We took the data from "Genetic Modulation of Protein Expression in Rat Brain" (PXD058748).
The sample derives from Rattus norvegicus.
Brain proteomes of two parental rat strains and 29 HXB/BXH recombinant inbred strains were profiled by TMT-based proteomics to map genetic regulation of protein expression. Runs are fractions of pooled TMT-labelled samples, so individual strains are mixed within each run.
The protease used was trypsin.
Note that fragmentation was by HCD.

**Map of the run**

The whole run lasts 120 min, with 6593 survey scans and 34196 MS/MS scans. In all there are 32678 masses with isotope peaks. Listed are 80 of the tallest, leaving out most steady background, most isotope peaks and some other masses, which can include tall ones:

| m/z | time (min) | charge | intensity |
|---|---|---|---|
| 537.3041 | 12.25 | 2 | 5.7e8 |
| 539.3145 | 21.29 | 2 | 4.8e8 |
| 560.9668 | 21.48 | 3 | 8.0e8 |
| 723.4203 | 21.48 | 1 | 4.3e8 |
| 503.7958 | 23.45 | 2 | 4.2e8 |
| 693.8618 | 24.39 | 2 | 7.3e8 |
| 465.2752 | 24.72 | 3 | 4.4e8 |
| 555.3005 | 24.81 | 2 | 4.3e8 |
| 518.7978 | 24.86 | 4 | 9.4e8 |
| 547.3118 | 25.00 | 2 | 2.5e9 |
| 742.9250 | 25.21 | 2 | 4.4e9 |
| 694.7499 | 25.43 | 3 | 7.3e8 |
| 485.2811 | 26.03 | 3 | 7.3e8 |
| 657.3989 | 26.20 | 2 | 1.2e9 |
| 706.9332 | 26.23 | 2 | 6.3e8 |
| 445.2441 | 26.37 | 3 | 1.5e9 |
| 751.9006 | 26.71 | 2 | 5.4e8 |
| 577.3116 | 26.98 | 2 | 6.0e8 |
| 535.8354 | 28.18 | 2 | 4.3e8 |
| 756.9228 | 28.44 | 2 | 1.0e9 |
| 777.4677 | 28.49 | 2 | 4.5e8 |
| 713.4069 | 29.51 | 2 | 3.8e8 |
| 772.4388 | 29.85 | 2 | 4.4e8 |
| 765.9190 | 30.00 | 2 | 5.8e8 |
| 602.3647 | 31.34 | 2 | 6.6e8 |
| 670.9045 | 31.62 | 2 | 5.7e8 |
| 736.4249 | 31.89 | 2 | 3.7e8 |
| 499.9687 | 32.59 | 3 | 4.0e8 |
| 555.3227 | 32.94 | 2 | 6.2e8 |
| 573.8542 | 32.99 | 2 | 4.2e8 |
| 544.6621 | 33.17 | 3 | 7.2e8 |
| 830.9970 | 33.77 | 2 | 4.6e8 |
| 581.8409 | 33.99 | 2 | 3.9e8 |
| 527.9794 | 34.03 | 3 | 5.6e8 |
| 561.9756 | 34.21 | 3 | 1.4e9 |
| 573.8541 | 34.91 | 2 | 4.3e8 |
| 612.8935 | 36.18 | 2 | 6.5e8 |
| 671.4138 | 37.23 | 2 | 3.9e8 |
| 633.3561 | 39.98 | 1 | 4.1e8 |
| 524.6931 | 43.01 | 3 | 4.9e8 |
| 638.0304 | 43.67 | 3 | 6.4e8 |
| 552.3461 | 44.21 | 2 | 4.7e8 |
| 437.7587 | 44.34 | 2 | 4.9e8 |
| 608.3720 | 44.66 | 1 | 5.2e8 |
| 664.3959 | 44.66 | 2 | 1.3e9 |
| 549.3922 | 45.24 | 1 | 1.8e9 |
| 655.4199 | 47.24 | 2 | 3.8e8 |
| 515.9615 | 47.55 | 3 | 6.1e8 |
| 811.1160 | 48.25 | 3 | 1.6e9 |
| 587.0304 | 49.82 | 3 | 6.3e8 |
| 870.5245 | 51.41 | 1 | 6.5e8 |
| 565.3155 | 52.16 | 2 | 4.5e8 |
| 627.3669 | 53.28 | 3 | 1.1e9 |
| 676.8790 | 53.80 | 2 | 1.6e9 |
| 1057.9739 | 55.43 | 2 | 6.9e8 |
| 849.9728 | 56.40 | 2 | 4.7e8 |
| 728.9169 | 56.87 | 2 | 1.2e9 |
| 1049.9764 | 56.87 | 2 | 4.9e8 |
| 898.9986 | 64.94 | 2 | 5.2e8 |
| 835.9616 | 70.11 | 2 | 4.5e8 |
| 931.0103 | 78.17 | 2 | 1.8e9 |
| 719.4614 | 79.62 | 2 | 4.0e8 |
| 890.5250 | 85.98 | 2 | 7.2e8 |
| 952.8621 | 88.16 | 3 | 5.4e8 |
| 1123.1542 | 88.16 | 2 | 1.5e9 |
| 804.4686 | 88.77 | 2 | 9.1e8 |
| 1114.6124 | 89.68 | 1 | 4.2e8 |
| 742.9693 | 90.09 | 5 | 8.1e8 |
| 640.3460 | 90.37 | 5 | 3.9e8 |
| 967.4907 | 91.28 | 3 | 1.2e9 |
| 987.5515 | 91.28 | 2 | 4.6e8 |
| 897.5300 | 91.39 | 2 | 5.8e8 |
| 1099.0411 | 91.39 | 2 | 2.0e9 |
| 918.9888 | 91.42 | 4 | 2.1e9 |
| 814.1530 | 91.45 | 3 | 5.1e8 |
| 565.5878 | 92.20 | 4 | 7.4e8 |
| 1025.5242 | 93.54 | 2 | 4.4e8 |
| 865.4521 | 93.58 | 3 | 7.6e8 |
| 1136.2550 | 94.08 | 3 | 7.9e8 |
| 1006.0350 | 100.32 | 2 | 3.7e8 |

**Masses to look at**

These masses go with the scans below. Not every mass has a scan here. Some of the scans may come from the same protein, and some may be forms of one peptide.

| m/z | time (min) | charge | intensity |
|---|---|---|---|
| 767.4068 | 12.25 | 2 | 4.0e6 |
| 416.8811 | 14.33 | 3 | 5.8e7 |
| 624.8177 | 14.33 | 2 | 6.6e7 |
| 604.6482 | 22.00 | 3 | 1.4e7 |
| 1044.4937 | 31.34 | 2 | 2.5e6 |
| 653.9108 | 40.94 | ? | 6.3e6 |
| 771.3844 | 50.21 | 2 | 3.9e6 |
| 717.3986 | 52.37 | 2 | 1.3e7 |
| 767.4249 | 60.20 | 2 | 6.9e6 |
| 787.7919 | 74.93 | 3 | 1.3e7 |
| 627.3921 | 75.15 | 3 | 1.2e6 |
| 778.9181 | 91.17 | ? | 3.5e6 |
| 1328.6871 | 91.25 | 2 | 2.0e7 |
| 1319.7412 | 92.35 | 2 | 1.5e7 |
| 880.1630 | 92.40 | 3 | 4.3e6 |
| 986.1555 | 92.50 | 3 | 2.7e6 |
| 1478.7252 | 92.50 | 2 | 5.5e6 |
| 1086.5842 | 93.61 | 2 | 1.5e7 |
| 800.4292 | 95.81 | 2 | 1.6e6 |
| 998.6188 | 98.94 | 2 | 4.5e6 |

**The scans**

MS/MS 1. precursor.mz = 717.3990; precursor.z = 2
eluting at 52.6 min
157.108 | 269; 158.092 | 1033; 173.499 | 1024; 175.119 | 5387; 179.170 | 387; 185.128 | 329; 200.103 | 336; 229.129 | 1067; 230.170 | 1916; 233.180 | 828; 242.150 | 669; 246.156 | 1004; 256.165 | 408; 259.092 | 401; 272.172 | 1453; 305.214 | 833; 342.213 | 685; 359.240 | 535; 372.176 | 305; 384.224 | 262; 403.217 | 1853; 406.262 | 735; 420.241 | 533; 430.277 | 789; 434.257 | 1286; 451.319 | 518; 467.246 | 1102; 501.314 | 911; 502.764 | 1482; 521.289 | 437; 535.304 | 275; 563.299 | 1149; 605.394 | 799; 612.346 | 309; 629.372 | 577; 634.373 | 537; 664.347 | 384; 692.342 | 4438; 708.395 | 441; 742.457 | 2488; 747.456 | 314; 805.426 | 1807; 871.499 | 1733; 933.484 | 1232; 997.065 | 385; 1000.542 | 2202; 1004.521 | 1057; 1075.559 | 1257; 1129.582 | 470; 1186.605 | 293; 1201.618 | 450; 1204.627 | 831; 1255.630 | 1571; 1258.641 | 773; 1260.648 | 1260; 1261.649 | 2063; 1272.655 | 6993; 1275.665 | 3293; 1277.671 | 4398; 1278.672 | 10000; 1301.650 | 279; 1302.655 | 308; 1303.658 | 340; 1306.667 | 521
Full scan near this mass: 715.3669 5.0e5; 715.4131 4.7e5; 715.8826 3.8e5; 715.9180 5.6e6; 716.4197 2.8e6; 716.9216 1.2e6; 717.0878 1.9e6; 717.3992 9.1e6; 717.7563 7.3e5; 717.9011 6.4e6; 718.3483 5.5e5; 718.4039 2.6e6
Best match: (tmtpro)-EEELQAALAR (prob. 99%)
Assignments: 175.119 -> y1; 692.342 -> b3; 742.457 -> y7; 1000.542 -> y9; 805.426 -> b4; 871.499 -> y8; 434.257 -> b1; 1075.559 -> b7; 933.484 -> b5; 563.299 -> b2; 229.129 -> y2-NH3; 1004.521 -> b6; 158.092 -> y1-NH3; 246.156 -> y2; 501.314 -> y5; 305.214 -> cleaved tag; 430.277 -> y4; 406.262 -> a1; 342.213 -> y3-NH3; 629.372 -> y6; 359.240 -> y3; 708.395 -> precursor-H2O++; 256.165 -> internal-AAL; 664.347 -> a3; 612.346 -> y6-NH3; 372.176 -> internal-EEL; 535.304 -> a2; 157.108 -> y1-H2O; 384.224 -> internal-LQAA

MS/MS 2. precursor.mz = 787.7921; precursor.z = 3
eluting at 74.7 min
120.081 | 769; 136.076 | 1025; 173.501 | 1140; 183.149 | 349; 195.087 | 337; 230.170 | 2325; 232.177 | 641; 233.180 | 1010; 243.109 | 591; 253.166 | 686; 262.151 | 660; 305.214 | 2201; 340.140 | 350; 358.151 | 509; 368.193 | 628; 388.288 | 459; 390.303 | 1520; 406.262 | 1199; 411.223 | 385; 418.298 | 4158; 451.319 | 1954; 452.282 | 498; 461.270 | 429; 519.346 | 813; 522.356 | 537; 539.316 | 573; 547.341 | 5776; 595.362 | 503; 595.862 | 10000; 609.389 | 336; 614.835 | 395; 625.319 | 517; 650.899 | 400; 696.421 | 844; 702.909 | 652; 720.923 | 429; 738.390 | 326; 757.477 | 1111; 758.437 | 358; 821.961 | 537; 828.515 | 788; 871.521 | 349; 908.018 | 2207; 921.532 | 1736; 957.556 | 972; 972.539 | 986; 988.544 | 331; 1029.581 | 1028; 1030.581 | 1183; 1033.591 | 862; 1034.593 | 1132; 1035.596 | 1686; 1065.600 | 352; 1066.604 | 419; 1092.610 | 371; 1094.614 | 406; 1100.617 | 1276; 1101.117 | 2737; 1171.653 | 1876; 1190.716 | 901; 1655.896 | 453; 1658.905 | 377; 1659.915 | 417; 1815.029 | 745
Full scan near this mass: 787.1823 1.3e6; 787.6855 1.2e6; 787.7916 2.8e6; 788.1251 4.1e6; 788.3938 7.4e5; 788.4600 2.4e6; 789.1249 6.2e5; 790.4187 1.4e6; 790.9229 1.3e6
Best match: (tmtpro)-LEPLAEVDLRPQSSAK(tmtpro) (prob. 99%)
Assignments: 595.862 -> y8++; 547.341 -> b2; 418.298 -> b1; 908.018 -> y14++; 305.214 -> cleaved tag; 451.319 -> y1; 1171.653 -> b8; 921.532 -> y6; 390.303 -> a1; 757.477 -> b4; 972.539 -> y15++; 957.556 -> b6; 1190.716 -> y8; 696.421 -> y4; 519.346 -> a2; 828.515 -> b5; 1815.029 -> y14; 253.166 -> y2-NH3++; 702.909 -> y10++; 539.316 -> y7++; 522.356 -> y2; 625.319 -> internal-PLAEVD; 461.270 -> y6++; 720.923 -> b10++; 411.223 -> internal-EPLA; 609.389 -> y3

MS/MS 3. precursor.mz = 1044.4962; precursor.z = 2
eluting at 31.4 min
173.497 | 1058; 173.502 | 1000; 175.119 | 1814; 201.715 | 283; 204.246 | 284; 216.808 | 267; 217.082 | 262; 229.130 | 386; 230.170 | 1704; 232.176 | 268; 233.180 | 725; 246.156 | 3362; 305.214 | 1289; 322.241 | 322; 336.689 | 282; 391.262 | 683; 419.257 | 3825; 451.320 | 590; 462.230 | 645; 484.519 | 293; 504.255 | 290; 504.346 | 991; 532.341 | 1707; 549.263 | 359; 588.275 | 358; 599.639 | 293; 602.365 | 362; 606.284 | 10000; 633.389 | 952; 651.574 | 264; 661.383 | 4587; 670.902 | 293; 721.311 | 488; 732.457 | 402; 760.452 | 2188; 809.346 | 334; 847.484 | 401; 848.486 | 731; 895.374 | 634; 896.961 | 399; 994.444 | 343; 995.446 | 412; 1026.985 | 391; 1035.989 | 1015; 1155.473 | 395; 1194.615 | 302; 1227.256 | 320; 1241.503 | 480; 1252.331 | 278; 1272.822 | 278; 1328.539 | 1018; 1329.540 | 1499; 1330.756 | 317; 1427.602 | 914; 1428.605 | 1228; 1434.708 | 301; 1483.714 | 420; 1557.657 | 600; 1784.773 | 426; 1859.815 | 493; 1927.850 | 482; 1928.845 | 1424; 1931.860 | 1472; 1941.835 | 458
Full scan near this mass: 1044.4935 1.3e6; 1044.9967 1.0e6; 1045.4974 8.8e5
Best match: (tmtpro)-NLEVSSC(cam)VSSDGSSEAR (prob. 99%)
Assignments: 606.284 -> y6; 661.383 -> b3; 419.257 -> b1; 246.156 -> y2; 760.452 -> b4; 175.119 -> y1; 532.341 -> b2; 1329.540 -> y13 isotope; 305.214 -> cleaved tag; 1428.605 -> y14 isotope; 1328.539 -> y13; 1035.989 -> precursor-NH3++; 504.346 -> a2; 633.389 -> a3; 1427.602 -> y14; 391.262 -> a1; 462.230 -> y4; 895.374 -> y9; 721.311 -> y7; 1241.503 -> y12; 995.446 -> y10 isotope; 732.457 -> a4; 847.484 -> b5; 229.130 -> y2-NH3; 549.263 -> y5; 588.275 -> y6-H2O; 994.444 -> y10; 217.082 -> internal-SE

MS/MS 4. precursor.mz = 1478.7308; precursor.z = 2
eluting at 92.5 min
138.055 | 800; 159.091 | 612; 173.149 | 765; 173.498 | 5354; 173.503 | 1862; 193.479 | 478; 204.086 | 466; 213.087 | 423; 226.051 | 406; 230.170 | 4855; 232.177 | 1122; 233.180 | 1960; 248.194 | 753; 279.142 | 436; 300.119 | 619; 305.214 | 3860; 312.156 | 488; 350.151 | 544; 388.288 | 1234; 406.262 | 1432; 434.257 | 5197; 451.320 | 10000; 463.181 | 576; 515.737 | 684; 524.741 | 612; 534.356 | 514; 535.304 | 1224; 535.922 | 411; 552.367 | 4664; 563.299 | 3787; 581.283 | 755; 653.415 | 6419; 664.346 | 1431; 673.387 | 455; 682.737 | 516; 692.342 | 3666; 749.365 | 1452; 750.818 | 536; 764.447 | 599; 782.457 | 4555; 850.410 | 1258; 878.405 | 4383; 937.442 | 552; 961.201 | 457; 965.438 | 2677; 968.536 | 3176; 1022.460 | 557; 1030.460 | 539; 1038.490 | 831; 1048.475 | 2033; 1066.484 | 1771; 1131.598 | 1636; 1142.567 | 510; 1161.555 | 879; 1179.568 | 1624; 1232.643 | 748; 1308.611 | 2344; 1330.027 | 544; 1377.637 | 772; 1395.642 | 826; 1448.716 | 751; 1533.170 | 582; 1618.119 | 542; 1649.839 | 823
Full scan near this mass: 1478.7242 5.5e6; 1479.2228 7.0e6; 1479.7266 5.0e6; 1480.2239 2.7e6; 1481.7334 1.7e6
Best match: (tmtpro)-EEEGESTLESLSETYWETTK(tmtpro) (prob. 99%)
Assignments: 451.320 -> y1; 653.415 -> y3; 434.257 -> b1; 552.367 -> y2; 782.457 -> y4; 878.405 -> b5; 305.214 -> cleaved tag; 563.299 -> b2; 692.342 -> b3; 968.536 -> y5; 965.438 -> b6; 1308.611 -> b9; 1048.475 -> b7-H2O; 1066.484 -> b7; 1131.598 -> y6; 1179.568 -> b8; 749.365 -> b4; 406.262 -> a1; 664.346 -> a3; 850.410 -> a5; 535.304 -> a2; 1161.555 -> b8-H2O; 1038.490 -> a7; 1395.642 -> b10; 1377.637 -> b10-H2O; 1448.716 -> y9; 1232.643 -> y7; 159.091 -> imm W; 764.447 -> y4-H2O; 937.442 -> a6; 350.151 -> internal-YW; 534.356 -> y2-H2O

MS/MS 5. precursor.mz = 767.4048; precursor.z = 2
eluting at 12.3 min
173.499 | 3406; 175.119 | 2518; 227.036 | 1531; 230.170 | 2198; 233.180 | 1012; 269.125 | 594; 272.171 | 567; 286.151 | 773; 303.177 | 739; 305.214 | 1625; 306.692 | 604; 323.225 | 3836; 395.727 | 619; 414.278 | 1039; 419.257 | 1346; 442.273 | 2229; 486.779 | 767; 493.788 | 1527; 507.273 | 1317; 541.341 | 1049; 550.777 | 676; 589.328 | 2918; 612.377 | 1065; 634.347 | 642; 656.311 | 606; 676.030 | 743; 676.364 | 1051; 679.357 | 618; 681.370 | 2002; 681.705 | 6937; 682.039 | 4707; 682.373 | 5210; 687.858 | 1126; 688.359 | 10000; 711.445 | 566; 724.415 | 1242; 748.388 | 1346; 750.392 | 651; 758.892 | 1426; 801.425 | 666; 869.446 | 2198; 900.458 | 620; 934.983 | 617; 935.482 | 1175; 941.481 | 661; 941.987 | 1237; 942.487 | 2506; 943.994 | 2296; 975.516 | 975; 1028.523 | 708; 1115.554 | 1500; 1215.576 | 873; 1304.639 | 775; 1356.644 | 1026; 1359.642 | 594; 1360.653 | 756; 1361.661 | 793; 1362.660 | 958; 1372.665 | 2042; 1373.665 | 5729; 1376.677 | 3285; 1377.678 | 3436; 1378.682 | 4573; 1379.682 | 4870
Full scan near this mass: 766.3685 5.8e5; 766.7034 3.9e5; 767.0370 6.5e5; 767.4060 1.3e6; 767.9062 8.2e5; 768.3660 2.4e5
Best match: (tmtpro)-NSQNLNQQQR (prob. 90%)
Assignments: 175.119 -> y1; 305.214 -> cleaved tag; 1115.554 -> y9; 758.892 -> precursor-NH3++; 748.388 -> b4; 419.257 -> b1; 975.516 -> b6; 286.151 -> y2-NH3; 303.177 -> y2; 1028.523 -> y8; 634.347 -> b3; 900.458 -> y7; 656.311 -> y5-NH3

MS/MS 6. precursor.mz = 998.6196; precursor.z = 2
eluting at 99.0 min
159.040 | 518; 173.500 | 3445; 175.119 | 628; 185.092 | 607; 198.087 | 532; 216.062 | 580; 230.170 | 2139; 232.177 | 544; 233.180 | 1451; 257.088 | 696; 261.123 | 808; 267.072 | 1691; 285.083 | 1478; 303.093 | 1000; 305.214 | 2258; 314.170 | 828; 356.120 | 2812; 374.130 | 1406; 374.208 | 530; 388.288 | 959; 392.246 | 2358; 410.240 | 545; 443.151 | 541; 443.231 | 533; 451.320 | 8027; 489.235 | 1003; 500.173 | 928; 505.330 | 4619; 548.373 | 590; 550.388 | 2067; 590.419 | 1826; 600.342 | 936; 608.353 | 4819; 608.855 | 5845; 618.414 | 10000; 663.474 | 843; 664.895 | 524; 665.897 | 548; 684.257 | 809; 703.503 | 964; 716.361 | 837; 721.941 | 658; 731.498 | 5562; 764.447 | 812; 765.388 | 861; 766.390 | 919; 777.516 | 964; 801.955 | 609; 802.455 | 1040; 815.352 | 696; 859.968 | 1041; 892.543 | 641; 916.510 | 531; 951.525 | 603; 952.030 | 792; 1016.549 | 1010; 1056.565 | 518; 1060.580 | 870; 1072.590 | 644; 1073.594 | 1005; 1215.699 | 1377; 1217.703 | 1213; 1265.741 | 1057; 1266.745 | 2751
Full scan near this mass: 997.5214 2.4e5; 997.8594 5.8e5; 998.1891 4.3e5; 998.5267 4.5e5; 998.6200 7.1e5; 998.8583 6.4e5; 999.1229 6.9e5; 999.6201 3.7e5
Best match: (tmtpro)-SLLIPYLDNLVK(tmtpro) (prob. 99%)
Assignments: 618.414 -> b3; 451.320 -> y1; 731.498 -> b4; 505.330 -> b2; 392.246 -> b1; 305.214 -> cleaved tag; 550.388 -> y2; 590.419 -> a3; 1265.741 -> y8; 489.235 -> internal-PYLD; 703.503 -> a4; 777.516 -> y4; 663.474 -> y3; 716.361 -> internal-PYLDNL; 892.543 -> y5; 374.208 -> internal-IPY

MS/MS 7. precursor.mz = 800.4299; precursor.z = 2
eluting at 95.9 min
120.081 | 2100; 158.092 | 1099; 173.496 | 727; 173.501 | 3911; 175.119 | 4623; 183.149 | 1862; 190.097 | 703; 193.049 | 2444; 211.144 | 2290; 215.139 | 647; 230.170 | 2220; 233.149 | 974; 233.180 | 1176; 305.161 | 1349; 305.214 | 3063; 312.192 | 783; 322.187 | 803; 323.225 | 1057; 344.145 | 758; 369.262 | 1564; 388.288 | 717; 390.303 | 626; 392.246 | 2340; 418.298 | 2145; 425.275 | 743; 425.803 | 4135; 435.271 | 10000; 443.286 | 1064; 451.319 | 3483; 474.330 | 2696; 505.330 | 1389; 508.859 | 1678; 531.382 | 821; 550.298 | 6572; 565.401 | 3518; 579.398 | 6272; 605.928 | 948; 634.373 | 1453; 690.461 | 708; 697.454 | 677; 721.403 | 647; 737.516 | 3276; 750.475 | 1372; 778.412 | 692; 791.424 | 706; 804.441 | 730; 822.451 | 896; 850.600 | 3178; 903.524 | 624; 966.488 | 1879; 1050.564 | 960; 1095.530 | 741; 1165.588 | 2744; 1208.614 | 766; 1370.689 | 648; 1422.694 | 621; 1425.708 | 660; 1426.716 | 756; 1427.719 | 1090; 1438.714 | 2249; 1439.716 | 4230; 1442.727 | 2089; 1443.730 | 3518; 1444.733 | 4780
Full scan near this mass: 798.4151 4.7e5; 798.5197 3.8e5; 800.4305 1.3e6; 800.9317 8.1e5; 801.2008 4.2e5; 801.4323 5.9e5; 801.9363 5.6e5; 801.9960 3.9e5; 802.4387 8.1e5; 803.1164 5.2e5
Best match: (tmtpro)-SIESTLDDLFR (prob. 99%)
Assignments: 435.271 -> y3; 550.298 -> y4; 175.119 -> y1; 305.214 -> cleaved tag; 1165.588 -> b8; 392.246 -> b1; 120.081 -> imm F; 966.488 -> y8; 634.373 -> b3; 505.330 -> b2; 305.161 -> y2-NH3; 158.092 -> y1-NH3; 1050.564 -> b7; 822.451 -> b5; 322.187 -> y2; 1208.614 -> y10; 344.145 -> internal-LDD; 1095.530 -> y9; 804.441 -> b5-H2O; 791.424 -> precursor-H2O++; 778.412 -> y6; 721.403 -> b4

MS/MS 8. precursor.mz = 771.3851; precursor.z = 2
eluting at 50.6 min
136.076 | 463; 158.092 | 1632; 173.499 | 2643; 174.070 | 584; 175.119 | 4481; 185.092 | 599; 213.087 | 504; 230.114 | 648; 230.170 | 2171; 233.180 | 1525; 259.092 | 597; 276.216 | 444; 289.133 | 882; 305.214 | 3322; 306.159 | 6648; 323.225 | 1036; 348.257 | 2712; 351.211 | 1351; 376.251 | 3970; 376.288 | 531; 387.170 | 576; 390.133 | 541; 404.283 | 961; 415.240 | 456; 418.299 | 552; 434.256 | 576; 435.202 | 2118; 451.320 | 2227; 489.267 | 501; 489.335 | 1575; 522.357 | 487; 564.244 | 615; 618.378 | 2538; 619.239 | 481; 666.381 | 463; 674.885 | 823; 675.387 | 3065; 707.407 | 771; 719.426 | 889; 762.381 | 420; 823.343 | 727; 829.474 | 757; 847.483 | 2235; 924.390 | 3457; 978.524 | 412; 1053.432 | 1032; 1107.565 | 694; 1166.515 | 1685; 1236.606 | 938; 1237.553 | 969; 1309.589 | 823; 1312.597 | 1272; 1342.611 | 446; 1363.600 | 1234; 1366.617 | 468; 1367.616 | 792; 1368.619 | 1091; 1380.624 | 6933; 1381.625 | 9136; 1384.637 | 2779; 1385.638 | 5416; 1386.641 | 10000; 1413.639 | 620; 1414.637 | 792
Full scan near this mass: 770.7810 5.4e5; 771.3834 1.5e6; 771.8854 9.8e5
Best match: (tmtpro)-ALETQMEEMR (prob. 99%)
Assignments: 306.159 -> y2; 175.119 -> y1; 376.251 -> b1; 924.390 -> y7; 305.214 -> cleaved tag; 348.257 -> a1; 618.378 -> b3; 847.483 -> b5; 435.202 -> y3; 1166.515 -> y9; 158.092 -> y1-NH3; 489.335 -> b2; 1053.432 -> y8; 1236.606 -> b8; 719.426 -> b4; 289.133 -> y2-NH3; 829.474 -> b5-H2O; 823.343 -> y6; 1107.565 -> b7; 564.244 -> y4; 390.133 -> internal-MEE; 762.381 -> precursor-H2O++; 978.524 -> b6

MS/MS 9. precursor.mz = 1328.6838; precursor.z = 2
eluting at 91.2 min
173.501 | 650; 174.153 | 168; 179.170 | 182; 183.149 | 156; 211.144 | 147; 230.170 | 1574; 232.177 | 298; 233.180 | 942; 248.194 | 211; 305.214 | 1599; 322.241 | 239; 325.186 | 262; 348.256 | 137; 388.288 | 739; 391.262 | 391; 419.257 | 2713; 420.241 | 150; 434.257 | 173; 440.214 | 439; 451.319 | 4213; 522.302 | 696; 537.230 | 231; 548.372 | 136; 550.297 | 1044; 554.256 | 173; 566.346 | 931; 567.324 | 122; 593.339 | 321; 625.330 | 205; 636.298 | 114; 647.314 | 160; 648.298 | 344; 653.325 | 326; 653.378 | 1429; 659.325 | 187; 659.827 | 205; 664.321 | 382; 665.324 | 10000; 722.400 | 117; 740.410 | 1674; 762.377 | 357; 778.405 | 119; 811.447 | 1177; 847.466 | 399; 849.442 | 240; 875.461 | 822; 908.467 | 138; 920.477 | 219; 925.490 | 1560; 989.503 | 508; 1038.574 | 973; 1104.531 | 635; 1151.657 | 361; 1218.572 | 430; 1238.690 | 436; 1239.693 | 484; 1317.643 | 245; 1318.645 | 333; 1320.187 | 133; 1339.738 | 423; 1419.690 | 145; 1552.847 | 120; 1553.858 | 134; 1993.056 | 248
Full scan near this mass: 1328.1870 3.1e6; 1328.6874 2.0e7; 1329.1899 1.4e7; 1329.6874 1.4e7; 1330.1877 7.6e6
Best match: (tmtpro)-NMDPLNDNVTSLLNASSDK(tmtpro) (prob. 99%)
Assignments: 665.324 -> b3; 451.319 -> y1; 419.257 -> b1; 740.410 -> y4; 305.214 -> cleaved tag; 925.490 -> y6; 653.378 -> y3; 811.447 -> y5; 550.297 -> b2; 1038.574 -> y7; 566.346 -> y2; 875.461 -> b5; 522.302 -> a2; 1104.531 -> b7; 989.503 -> b6; 1239.693 -> y9 isotope; 440.214 -> internal-DPLN; 1238.690 -> y9; 1218.572 -> b8; 1339.738 -> y10; 847.466 -> a5; 391.262 -> a1; 1151.657 -> y8; 762.377 -> b4; 648.298 -> b3-NH3; 1318.645 -> b9 isotope; 653.325 -> internal-PLNDNV; 325.186 -> internal-PLN; 1317.643 -> b9; 554.256 -> internal-PLNDN; 647.314 -> b3-H2O; 183.149 -> internal-PL-CO; 211.144 -> internal-PL; 908.467 -> y6-NH3; 1553.858 -> y12 isotope; 1320.187 -> precursor-NH3++; 1552.847 -> y12; 722.400 -> y4-H2O

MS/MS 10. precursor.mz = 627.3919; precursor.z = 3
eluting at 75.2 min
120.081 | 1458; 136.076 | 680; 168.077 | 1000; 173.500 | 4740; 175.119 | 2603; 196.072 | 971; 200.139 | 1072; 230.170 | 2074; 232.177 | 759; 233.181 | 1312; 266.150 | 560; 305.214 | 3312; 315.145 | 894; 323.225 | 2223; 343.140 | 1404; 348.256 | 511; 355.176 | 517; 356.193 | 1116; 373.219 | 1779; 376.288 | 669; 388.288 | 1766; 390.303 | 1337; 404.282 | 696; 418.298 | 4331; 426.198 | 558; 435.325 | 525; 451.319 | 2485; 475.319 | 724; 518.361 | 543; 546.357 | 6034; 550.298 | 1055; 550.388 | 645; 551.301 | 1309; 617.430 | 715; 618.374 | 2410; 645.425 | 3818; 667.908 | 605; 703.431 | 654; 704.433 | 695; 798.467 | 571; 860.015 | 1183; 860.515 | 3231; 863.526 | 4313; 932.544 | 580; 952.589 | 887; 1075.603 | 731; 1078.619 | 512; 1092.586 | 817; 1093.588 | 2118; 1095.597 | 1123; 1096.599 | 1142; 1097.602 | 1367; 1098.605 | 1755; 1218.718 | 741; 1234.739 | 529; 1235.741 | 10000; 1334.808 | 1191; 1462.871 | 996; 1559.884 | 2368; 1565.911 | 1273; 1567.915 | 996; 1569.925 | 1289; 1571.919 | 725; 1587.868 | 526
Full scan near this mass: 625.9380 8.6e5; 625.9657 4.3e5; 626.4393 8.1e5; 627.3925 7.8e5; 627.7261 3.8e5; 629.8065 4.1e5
Best match: (tmtpro)-LQVPSVFK(tmtpro)PTR (prob. 99%)
Assignments: 1235.741 -> y8; 546.357 -> b2; 418.298 -> b1; 863.526 -> internal-PSVFK(tmtpro); 645.425 -> b3; 305.214 -> cleaved tag; 175.119 -> y1; 618.374 -> y8++; 373.219 -> y3; 120.081 -> imm F; 390.303 -> a1; 1334.808 -> y9; 356.193 -> y3-NH3; 1462.871 -> y10; 952.589 -> y5; 1218.718 -> y8-NH3; 617.430 -> a3; 667.908 -> y9++; 518.361 -> a2

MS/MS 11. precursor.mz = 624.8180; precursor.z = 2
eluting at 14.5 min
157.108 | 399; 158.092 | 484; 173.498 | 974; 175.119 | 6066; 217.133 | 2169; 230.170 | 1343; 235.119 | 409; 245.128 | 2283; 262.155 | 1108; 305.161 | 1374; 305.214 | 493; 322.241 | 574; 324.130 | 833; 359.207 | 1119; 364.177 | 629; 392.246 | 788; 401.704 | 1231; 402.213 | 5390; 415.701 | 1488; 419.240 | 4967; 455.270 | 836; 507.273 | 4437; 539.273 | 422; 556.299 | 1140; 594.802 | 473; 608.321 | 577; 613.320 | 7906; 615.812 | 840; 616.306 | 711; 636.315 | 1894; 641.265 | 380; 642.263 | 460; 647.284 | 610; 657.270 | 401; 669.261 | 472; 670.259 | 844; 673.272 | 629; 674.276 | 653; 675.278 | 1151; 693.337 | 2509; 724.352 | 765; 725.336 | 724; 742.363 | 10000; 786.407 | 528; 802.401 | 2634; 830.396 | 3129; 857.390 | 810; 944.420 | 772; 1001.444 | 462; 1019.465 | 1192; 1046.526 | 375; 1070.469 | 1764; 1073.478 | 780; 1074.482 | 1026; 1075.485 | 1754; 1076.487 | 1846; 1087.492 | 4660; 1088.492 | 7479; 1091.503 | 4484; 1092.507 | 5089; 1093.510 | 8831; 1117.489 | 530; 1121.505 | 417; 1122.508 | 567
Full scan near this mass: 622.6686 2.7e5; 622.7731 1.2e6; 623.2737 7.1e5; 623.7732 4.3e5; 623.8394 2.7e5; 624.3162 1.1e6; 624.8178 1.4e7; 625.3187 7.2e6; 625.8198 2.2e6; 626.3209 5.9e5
Best match: (tmtpro)-SDEGHPFR (prob. 99%)
Assignments: 742.363 -> y6; 613.320 -> y5; 175.119 -> y1; 402.213 -> y3-NH3; 419.240 -> y3; 507.273 -> b2; 830.396 -> b5; 802.401 -> a5; 693.337 -> b4; 245.128 -> internal-PF; 217.133 -> internal-PF-CO; 636.315 -> b3; 415.701 -> b5++; 305.161 -> y2-NH3; 556.299 -> y4; 615.812 -> precursor-H2O++; 324.130 -> internal-EGH; 857.390 -> y7; 392.246 -> b1; 724.352 -> y6-H2O; 725.336 -> y6-NH3; 616.306 -> precursor-NH3++; 608.321 -> a3; 305.214 -> cleaved tag; 158.092 -> y1-NH3; 539.273 -> y4-NH3; 235.119 -> internal-HP; 157.108 -> y1-H2O

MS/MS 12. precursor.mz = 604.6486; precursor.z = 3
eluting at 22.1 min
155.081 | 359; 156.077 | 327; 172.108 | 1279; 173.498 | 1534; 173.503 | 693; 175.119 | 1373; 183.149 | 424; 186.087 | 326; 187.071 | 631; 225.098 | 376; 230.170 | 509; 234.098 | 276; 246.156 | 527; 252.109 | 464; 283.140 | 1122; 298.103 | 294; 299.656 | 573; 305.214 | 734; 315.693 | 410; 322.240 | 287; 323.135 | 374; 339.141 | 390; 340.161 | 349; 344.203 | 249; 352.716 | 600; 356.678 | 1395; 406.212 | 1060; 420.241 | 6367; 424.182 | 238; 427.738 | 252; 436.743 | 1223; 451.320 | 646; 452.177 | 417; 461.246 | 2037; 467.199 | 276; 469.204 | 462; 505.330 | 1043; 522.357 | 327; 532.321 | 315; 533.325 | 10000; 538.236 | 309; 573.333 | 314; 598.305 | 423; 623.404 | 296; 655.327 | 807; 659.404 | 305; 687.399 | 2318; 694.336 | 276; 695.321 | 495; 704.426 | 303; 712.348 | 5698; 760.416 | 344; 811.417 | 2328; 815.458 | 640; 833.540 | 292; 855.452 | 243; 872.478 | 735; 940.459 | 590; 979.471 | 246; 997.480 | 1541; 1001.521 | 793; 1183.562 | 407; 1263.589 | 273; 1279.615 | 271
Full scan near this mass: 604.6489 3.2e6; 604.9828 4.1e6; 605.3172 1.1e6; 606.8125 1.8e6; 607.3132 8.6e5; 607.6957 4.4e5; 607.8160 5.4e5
Best match: (tmtpro)-DLPGQGEVGGHSQAR (prob. 99%)
Assignments: 533.325 -> b2; 420.241 -> b1; 712.348 -> y7; 811.417 -> y8; 687.399 -> b4; 461.246 -> y4; 997.480 -> y10; 356.678 -> y7++; 175.119 -> y1; 283.140 -> internal-PGQ; 406.212 -> y8++; 505.330 -> a2; 655.327 -> y6; 1001.521 -> b7; 872.478 -> b6; 305.214 -> cleaved tag; 815.458 -> b5; 187.071 -> internal-GE; 940.459 -> y9; 299.656 -> y5++; 246.156 -> y2; 695.321 -> y7-NH3; 252.109 -> internal-GGH; 469.204 -> internal-PGQGE; 598.305 -> y5; 339.141 -> internal-GGHS; 225.098 -> internal-HS; 155.081 -> internal-PG; 340.161 -> internal-PGQG; 186.087 -> internal-GQ; 659.404 -> a4; 694.336 -> y7-H2O; 1279.615 -> y13; 979.471 -> y10-H2O; 855.452 -> b6-NH3

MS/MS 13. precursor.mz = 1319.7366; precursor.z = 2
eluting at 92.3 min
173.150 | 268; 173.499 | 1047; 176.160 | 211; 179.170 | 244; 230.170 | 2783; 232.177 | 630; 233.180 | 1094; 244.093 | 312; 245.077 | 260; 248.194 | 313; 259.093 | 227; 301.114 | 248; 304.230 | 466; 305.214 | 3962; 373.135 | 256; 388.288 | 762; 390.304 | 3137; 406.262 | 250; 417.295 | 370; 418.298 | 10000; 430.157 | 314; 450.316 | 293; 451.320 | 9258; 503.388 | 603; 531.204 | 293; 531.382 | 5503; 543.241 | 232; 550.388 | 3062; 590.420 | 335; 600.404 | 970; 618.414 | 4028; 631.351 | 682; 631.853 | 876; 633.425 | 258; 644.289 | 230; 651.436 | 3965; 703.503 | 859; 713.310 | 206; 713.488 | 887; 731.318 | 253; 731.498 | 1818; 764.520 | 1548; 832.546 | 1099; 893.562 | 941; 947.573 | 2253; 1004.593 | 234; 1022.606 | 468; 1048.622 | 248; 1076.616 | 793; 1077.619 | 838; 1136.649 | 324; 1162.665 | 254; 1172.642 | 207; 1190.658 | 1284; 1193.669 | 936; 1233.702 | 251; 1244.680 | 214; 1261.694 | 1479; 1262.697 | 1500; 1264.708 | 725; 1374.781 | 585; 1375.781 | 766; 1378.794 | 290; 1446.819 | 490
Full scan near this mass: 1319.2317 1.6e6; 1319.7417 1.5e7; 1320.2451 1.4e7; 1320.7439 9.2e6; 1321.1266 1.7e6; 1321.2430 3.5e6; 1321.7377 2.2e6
Best match: (tmtpro)-LISLTDENALAGNEELTVK(tmtpro) (prob. 99%)
Assignments: 418.298 -> b1; 451.320 -> y1; 531.382 -> b2; 618.414 -> b3; 651.436 -> y3; 305.214 -> cleaved tag; 390.304 -> a1; 550.388 -> y2; 947.573 -> b6; 731.498 -> b4; 764.520 -> y4; 1262.697 -> b9 isotope; 1261.694 -> b9; 1190.658 -> b8; 832.546 -> b5; 600.404 -> b3-H2O; 893.562 -> y5; 1193.669 -> y8; 713.488 -> b4-H2O; 703.503 -> a4; 1077.619 -> b7 isotope; 1076.616 -> b7; 1375.781 -> b10 isotope; 1264.708 -> y9; 503.388 -> a2; 1374.781 -> b10; 1022.606 -> y6; 590.420 -> a3; 1136.649 -> y7; 430.157 -> internal-DENA; 244.093 -> internal-EN; 245.077 -> internal-DE; 633.425 -> y3-H2O; 373.135 -> internal-NEE; 1162.665 -> a8; 1233.702 -> a9; 301.114 -> internal-GNE; 1048.622 -> a7; 1004.593 -> y6-H2O; 259.093 -> internal-EE; 1244.680 -> b9-NH3; 1172.642 -> b8-H2O

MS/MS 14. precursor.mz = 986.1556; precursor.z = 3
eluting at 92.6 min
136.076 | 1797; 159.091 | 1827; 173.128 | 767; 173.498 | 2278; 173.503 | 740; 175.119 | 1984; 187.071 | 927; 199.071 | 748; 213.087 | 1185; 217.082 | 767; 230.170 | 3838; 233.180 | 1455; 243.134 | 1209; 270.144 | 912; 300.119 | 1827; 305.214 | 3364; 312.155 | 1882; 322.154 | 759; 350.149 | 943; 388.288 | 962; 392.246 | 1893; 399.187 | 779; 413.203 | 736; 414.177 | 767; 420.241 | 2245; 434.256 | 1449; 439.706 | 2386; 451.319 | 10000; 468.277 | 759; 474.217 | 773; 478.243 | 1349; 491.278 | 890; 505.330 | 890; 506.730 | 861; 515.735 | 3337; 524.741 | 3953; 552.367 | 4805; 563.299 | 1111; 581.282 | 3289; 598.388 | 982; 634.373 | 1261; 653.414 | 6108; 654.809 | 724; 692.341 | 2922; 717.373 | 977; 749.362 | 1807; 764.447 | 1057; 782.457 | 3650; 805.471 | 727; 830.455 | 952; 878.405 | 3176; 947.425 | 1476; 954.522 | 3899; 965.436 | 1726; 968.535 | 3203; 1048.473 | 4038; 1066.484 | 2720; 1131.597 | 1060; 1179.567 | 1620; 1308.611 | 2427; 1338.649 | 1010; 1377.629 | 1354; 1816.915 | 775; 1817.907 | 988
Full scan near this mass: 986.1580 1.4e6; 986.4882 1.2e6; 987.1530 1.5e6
Same neutral mass as scan 4, in a different charge state and at about the same time. The peaks in common include that scan's b8, b9, y1, y2, y3, y4, y5 and y6.
Best match: (tmtpro)-EEEGESTLESLSETYWETTK(tmtpro) (prob. 99%)
Assignments: 451.319 -> y1; 653.414 -> y3; 552.367 -> y2; 1048.473 -> b7-H2O; 782.457 -> y4; 305.214 -> cleaved tag; 968.535 -> y5; 878.405 -> b5; 692.341 -> b3; 1066.484 -> b7; 1308.611 -> b9; 159.091 -> imm W; 749.362 -> b4; 136.076 -> imm Y; 965.436 -> b6; 1179.567 -> b8; 947.425 -> b6-H2O; 434.256 -> b1; 1377.629 -> b10-H2O; 243.134 -> internal-LE; 563.299 -> b2; 1131.597 -> y6; 764.447 -> y4-H2O; 350.149 -> internal-YW; 187.071 -> internal-EG; 217.082 -> internal-ES; 322.154 -> internal-YW-CO; 199.071 -> internal-ES-H2O

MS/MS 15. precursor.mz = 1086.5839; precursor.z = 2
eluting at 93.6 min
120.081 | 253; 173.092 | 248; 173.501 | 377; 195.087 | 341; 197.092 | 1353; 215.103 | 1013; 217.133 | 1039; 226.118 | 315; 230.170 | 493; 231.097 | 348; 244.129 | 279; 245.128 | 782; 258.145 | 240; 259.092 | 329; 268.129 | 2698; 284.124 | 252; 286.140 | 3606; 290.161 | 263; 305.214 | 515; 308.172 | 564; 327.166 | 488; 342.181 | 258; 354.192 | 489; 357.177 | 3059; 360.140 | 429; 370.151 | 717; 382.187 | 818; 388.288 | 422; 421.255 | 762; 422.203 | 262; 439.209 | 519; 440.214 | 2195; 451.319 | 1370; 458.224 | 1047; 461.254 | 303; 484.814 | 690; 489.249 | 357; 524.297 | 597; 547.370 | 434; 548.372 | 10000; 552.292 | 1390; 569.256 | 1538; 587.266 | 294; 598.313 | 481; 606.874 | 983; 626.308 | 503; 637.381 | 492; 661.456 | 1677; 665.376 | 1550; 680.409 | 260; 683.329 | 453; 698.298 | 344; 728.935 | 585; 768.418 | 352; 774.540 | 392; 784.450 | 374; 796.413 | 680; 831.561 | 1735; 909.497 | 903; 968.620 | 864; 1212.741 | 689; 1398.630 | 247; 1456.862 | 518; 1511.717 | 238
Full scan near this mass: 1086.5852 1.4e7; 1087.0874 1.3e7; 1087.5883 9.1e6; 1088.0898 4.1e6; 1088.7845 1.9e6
Best match: (ac)-ATAATEEPFPFHGLLPK(tmtpro) (prob. 99%)
Assignments: 548.372 -> y2; 286.140 -> b3; 357.177 -> b4; 268.129 -> b3-H2O; 440.214 -> b5-H2O; 831.561 -> y5; 661.456 -> y3; 665.376 -> internal-PFHGLL; 569.256 -> b6-H2O; 552.292 -> internal-PFHGL; 451.319 -> y1; 197.092 -> b2-H2O; 458.224 -> b5; 217.133 -> internal-PF-CO; 215.103 -> b2; 606.874 -> y8++; 968.620 -> y6; 382.187 -> internal-PFH; 245.128 -> internal-PF; 421.255 -> internal-HGLL; 1212.741 -> y8; 728.935 -> y10++; 308.172 -> internal-HGL; 439.209 -> internal-PFHG; 1456.862 -> y10; 305.214 -> cleaved tag; 626.308 -> internal-PFPFH; 683.329 -> internal-PFPFHG; 360.140 -> internal-TEE; 774.540 -> y4; 784.450 -> y11-H2O++; 489.249 -> internal-PFPF; 231.097 -> internal-TE; 698.298 -> b7-H2O; 195.087 -> internal-HG; 259.092 -> internal-EE; 226.118 -> internal-TAA-H2O; 587.266 -> b6; 244.129 -> internal-TAA; 680.409 -> y9++; 342.181 -> internal-PFP; 120.081 -> imm F; 173.092 -> internal-TA; 1398.630 -> b13; 258.145 -> a3; 1511.717 -> b14

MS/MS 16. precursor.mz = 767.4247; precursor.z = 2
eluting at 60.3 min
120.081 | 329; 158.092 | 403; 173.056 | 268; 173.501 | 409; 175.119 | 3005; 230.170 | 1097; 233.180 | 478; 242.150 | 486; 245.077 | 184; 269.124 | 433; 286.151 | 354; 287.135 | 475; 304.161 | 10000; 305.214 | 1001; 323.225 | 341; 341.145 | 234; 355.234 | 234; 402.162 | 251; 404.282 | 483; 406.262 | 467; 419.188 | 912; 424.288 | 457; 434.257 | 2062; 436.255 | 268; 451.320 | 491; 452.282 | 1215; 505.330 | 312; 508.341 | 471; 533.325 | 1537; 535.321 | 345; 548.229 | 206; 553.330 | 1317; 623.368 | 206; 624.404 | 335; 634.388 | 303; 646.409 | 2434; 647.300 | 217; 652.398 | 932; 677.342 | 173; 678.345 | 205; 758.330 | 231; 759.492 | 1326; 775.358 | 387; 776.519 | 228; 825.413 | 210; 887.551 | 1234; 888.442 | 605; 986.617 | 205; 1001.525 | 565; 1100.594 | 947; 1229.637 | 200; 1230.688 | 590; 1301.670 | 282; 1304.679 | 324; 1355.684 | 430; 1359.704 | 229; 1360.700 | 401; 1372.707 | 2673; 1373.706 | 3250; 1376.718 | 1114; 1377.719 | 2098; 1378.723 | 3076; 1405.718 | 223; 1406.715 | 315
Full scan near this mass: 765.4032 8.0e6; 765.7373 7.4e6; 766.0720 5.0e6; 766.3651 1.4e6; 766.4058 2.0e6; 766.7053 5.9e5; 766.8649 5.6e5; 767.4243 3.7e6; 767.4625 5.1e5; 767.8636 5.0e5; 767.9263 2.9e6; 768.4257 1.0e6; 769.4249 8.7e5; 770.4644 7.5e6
Best match: (tmtpro)-EVLLQVEDER (prob. 99%)
Assignments: 304.161 -> y2; 175.119 -> y1; 646.409 -> b3; 434.257 -> b1; 533.325 -> b2; 759.492 -> b4; 887.551 -> b5; 305.214 -> cleaved tag; 1100.594 -> y9; 419.188 -> y3; 888.442 -> y7; 1230.688 -> b8; 1001.525 -> y8; 242.150 -> internal-LQ; 287.135 -> y2-NH3; 406.262 -> a1; 158.092 -> y1-NH3; 775.358 -> y6; 286.151 -> y2-H2O; 505.330 -> a2; 402.162 -> y3-NH3; 355.234 -> internal-LLQ; 758.330 -> y6-NH3; 647.300 -> y5; 548.229 -> y4; 986.617 -> b6; 245.077 -> internal-ED

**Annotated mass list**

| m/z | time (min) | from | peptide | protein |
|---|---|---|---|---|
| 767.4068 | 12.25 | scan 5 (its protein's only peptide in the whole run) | (tmtpro)-NSQNLNQQQR | Vps8 (rests on one peptide) |
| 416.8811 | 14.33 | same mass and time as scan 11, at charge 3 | (tmtpro)-SDEGHPFR | Rtn4 |
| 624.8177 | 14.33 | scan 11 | (tmtpro)-SDEGHPFR | Rtn4 |
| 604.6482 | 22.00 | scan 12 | (tmtpro)-DLPGQGEVGGHSQAR | Tnks1bp1 |
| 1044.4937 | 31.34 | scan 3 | (tmtpro)-NLEVSSC(cam)VSSDGSSEAR | Tnks1bp1 |
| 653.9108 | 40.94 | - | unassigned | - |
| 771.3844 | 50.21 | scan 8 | (tmtpro)-ALETQMEEMR | Myh11 |
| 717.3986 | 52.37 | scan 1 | (tmtpro)-EEELQAALAR | Myh11 |
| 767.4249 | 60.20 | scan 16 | (tmtpro)-EVLLQVEDER | Myh11 |
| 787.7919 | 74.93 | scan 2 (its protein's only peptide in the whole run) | (tmtpro)-LEPLAEVDLRPQSSAK(tmtpro) | Tbcel (rests on one peptide) |
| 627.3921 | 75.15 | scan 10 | (tmtpro)-LQVPSVFK(tmtpro)PTR | Slc4a10 (or a close relative) |
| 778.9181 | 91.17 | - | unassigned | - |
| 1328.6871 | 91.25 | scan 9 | (tmtpro)-NMDPLNDNVTSLLNASSDK(tmtpro) | Myh11 |
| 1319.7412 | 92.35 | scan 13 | (tmtpro)-LISLTDENALAGNEELTVK(tmtpro) | Hsp90b1 |
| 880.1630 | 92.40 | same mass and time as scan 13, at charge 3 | (tmtpro)-LISLTDENALAGNEELTVK(tmtpro) | Hsp90b1 |
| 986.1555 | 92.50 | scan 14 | (tmtpro)-EEEGESTLESLSETYWETTK(tmtpro) | Tpp2 |
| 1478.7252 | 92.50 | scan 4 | (tmtpro)-EEEGESTLESLSETYWETTK(tmtpro) | Tpp2 |
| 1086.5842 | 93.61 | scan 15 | (ac)-ATAATEEPFPFHGLLPK(tmtpro) | Tpp2 |
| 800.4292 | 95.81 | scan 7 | (tmtpro)-SIESTLDDLFR | Agrn |
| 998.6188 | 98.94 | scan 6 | (tmtpro)-SLLIPYLDNLVK(tmtpro) | Ipo5 |

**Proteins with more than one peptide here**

- Scans 1, 8, 9 and 16: 4 peptides of Myosin heavy chain 11 (Myh11, A0A8I5ZNN9). These scans cover residues 602-620, 1096-1105, 1543-1552 and 1860-1869 of its 1980 residues.
- Scans 3 and 12: 2 peptides of Tankyrase 1 binding protein 1 (Tnks1bp1, D3ZF26). These scans cover residues 1156-1172 and 1215-1229 of its 1705 residues.
- Scans 4, 14 and 15: 2 peptides of Tripeptidyl-peptidase 2 (Tpp2, Q64560). These scans cover residues 2-18 and 1153-1172 of its 1249 residues.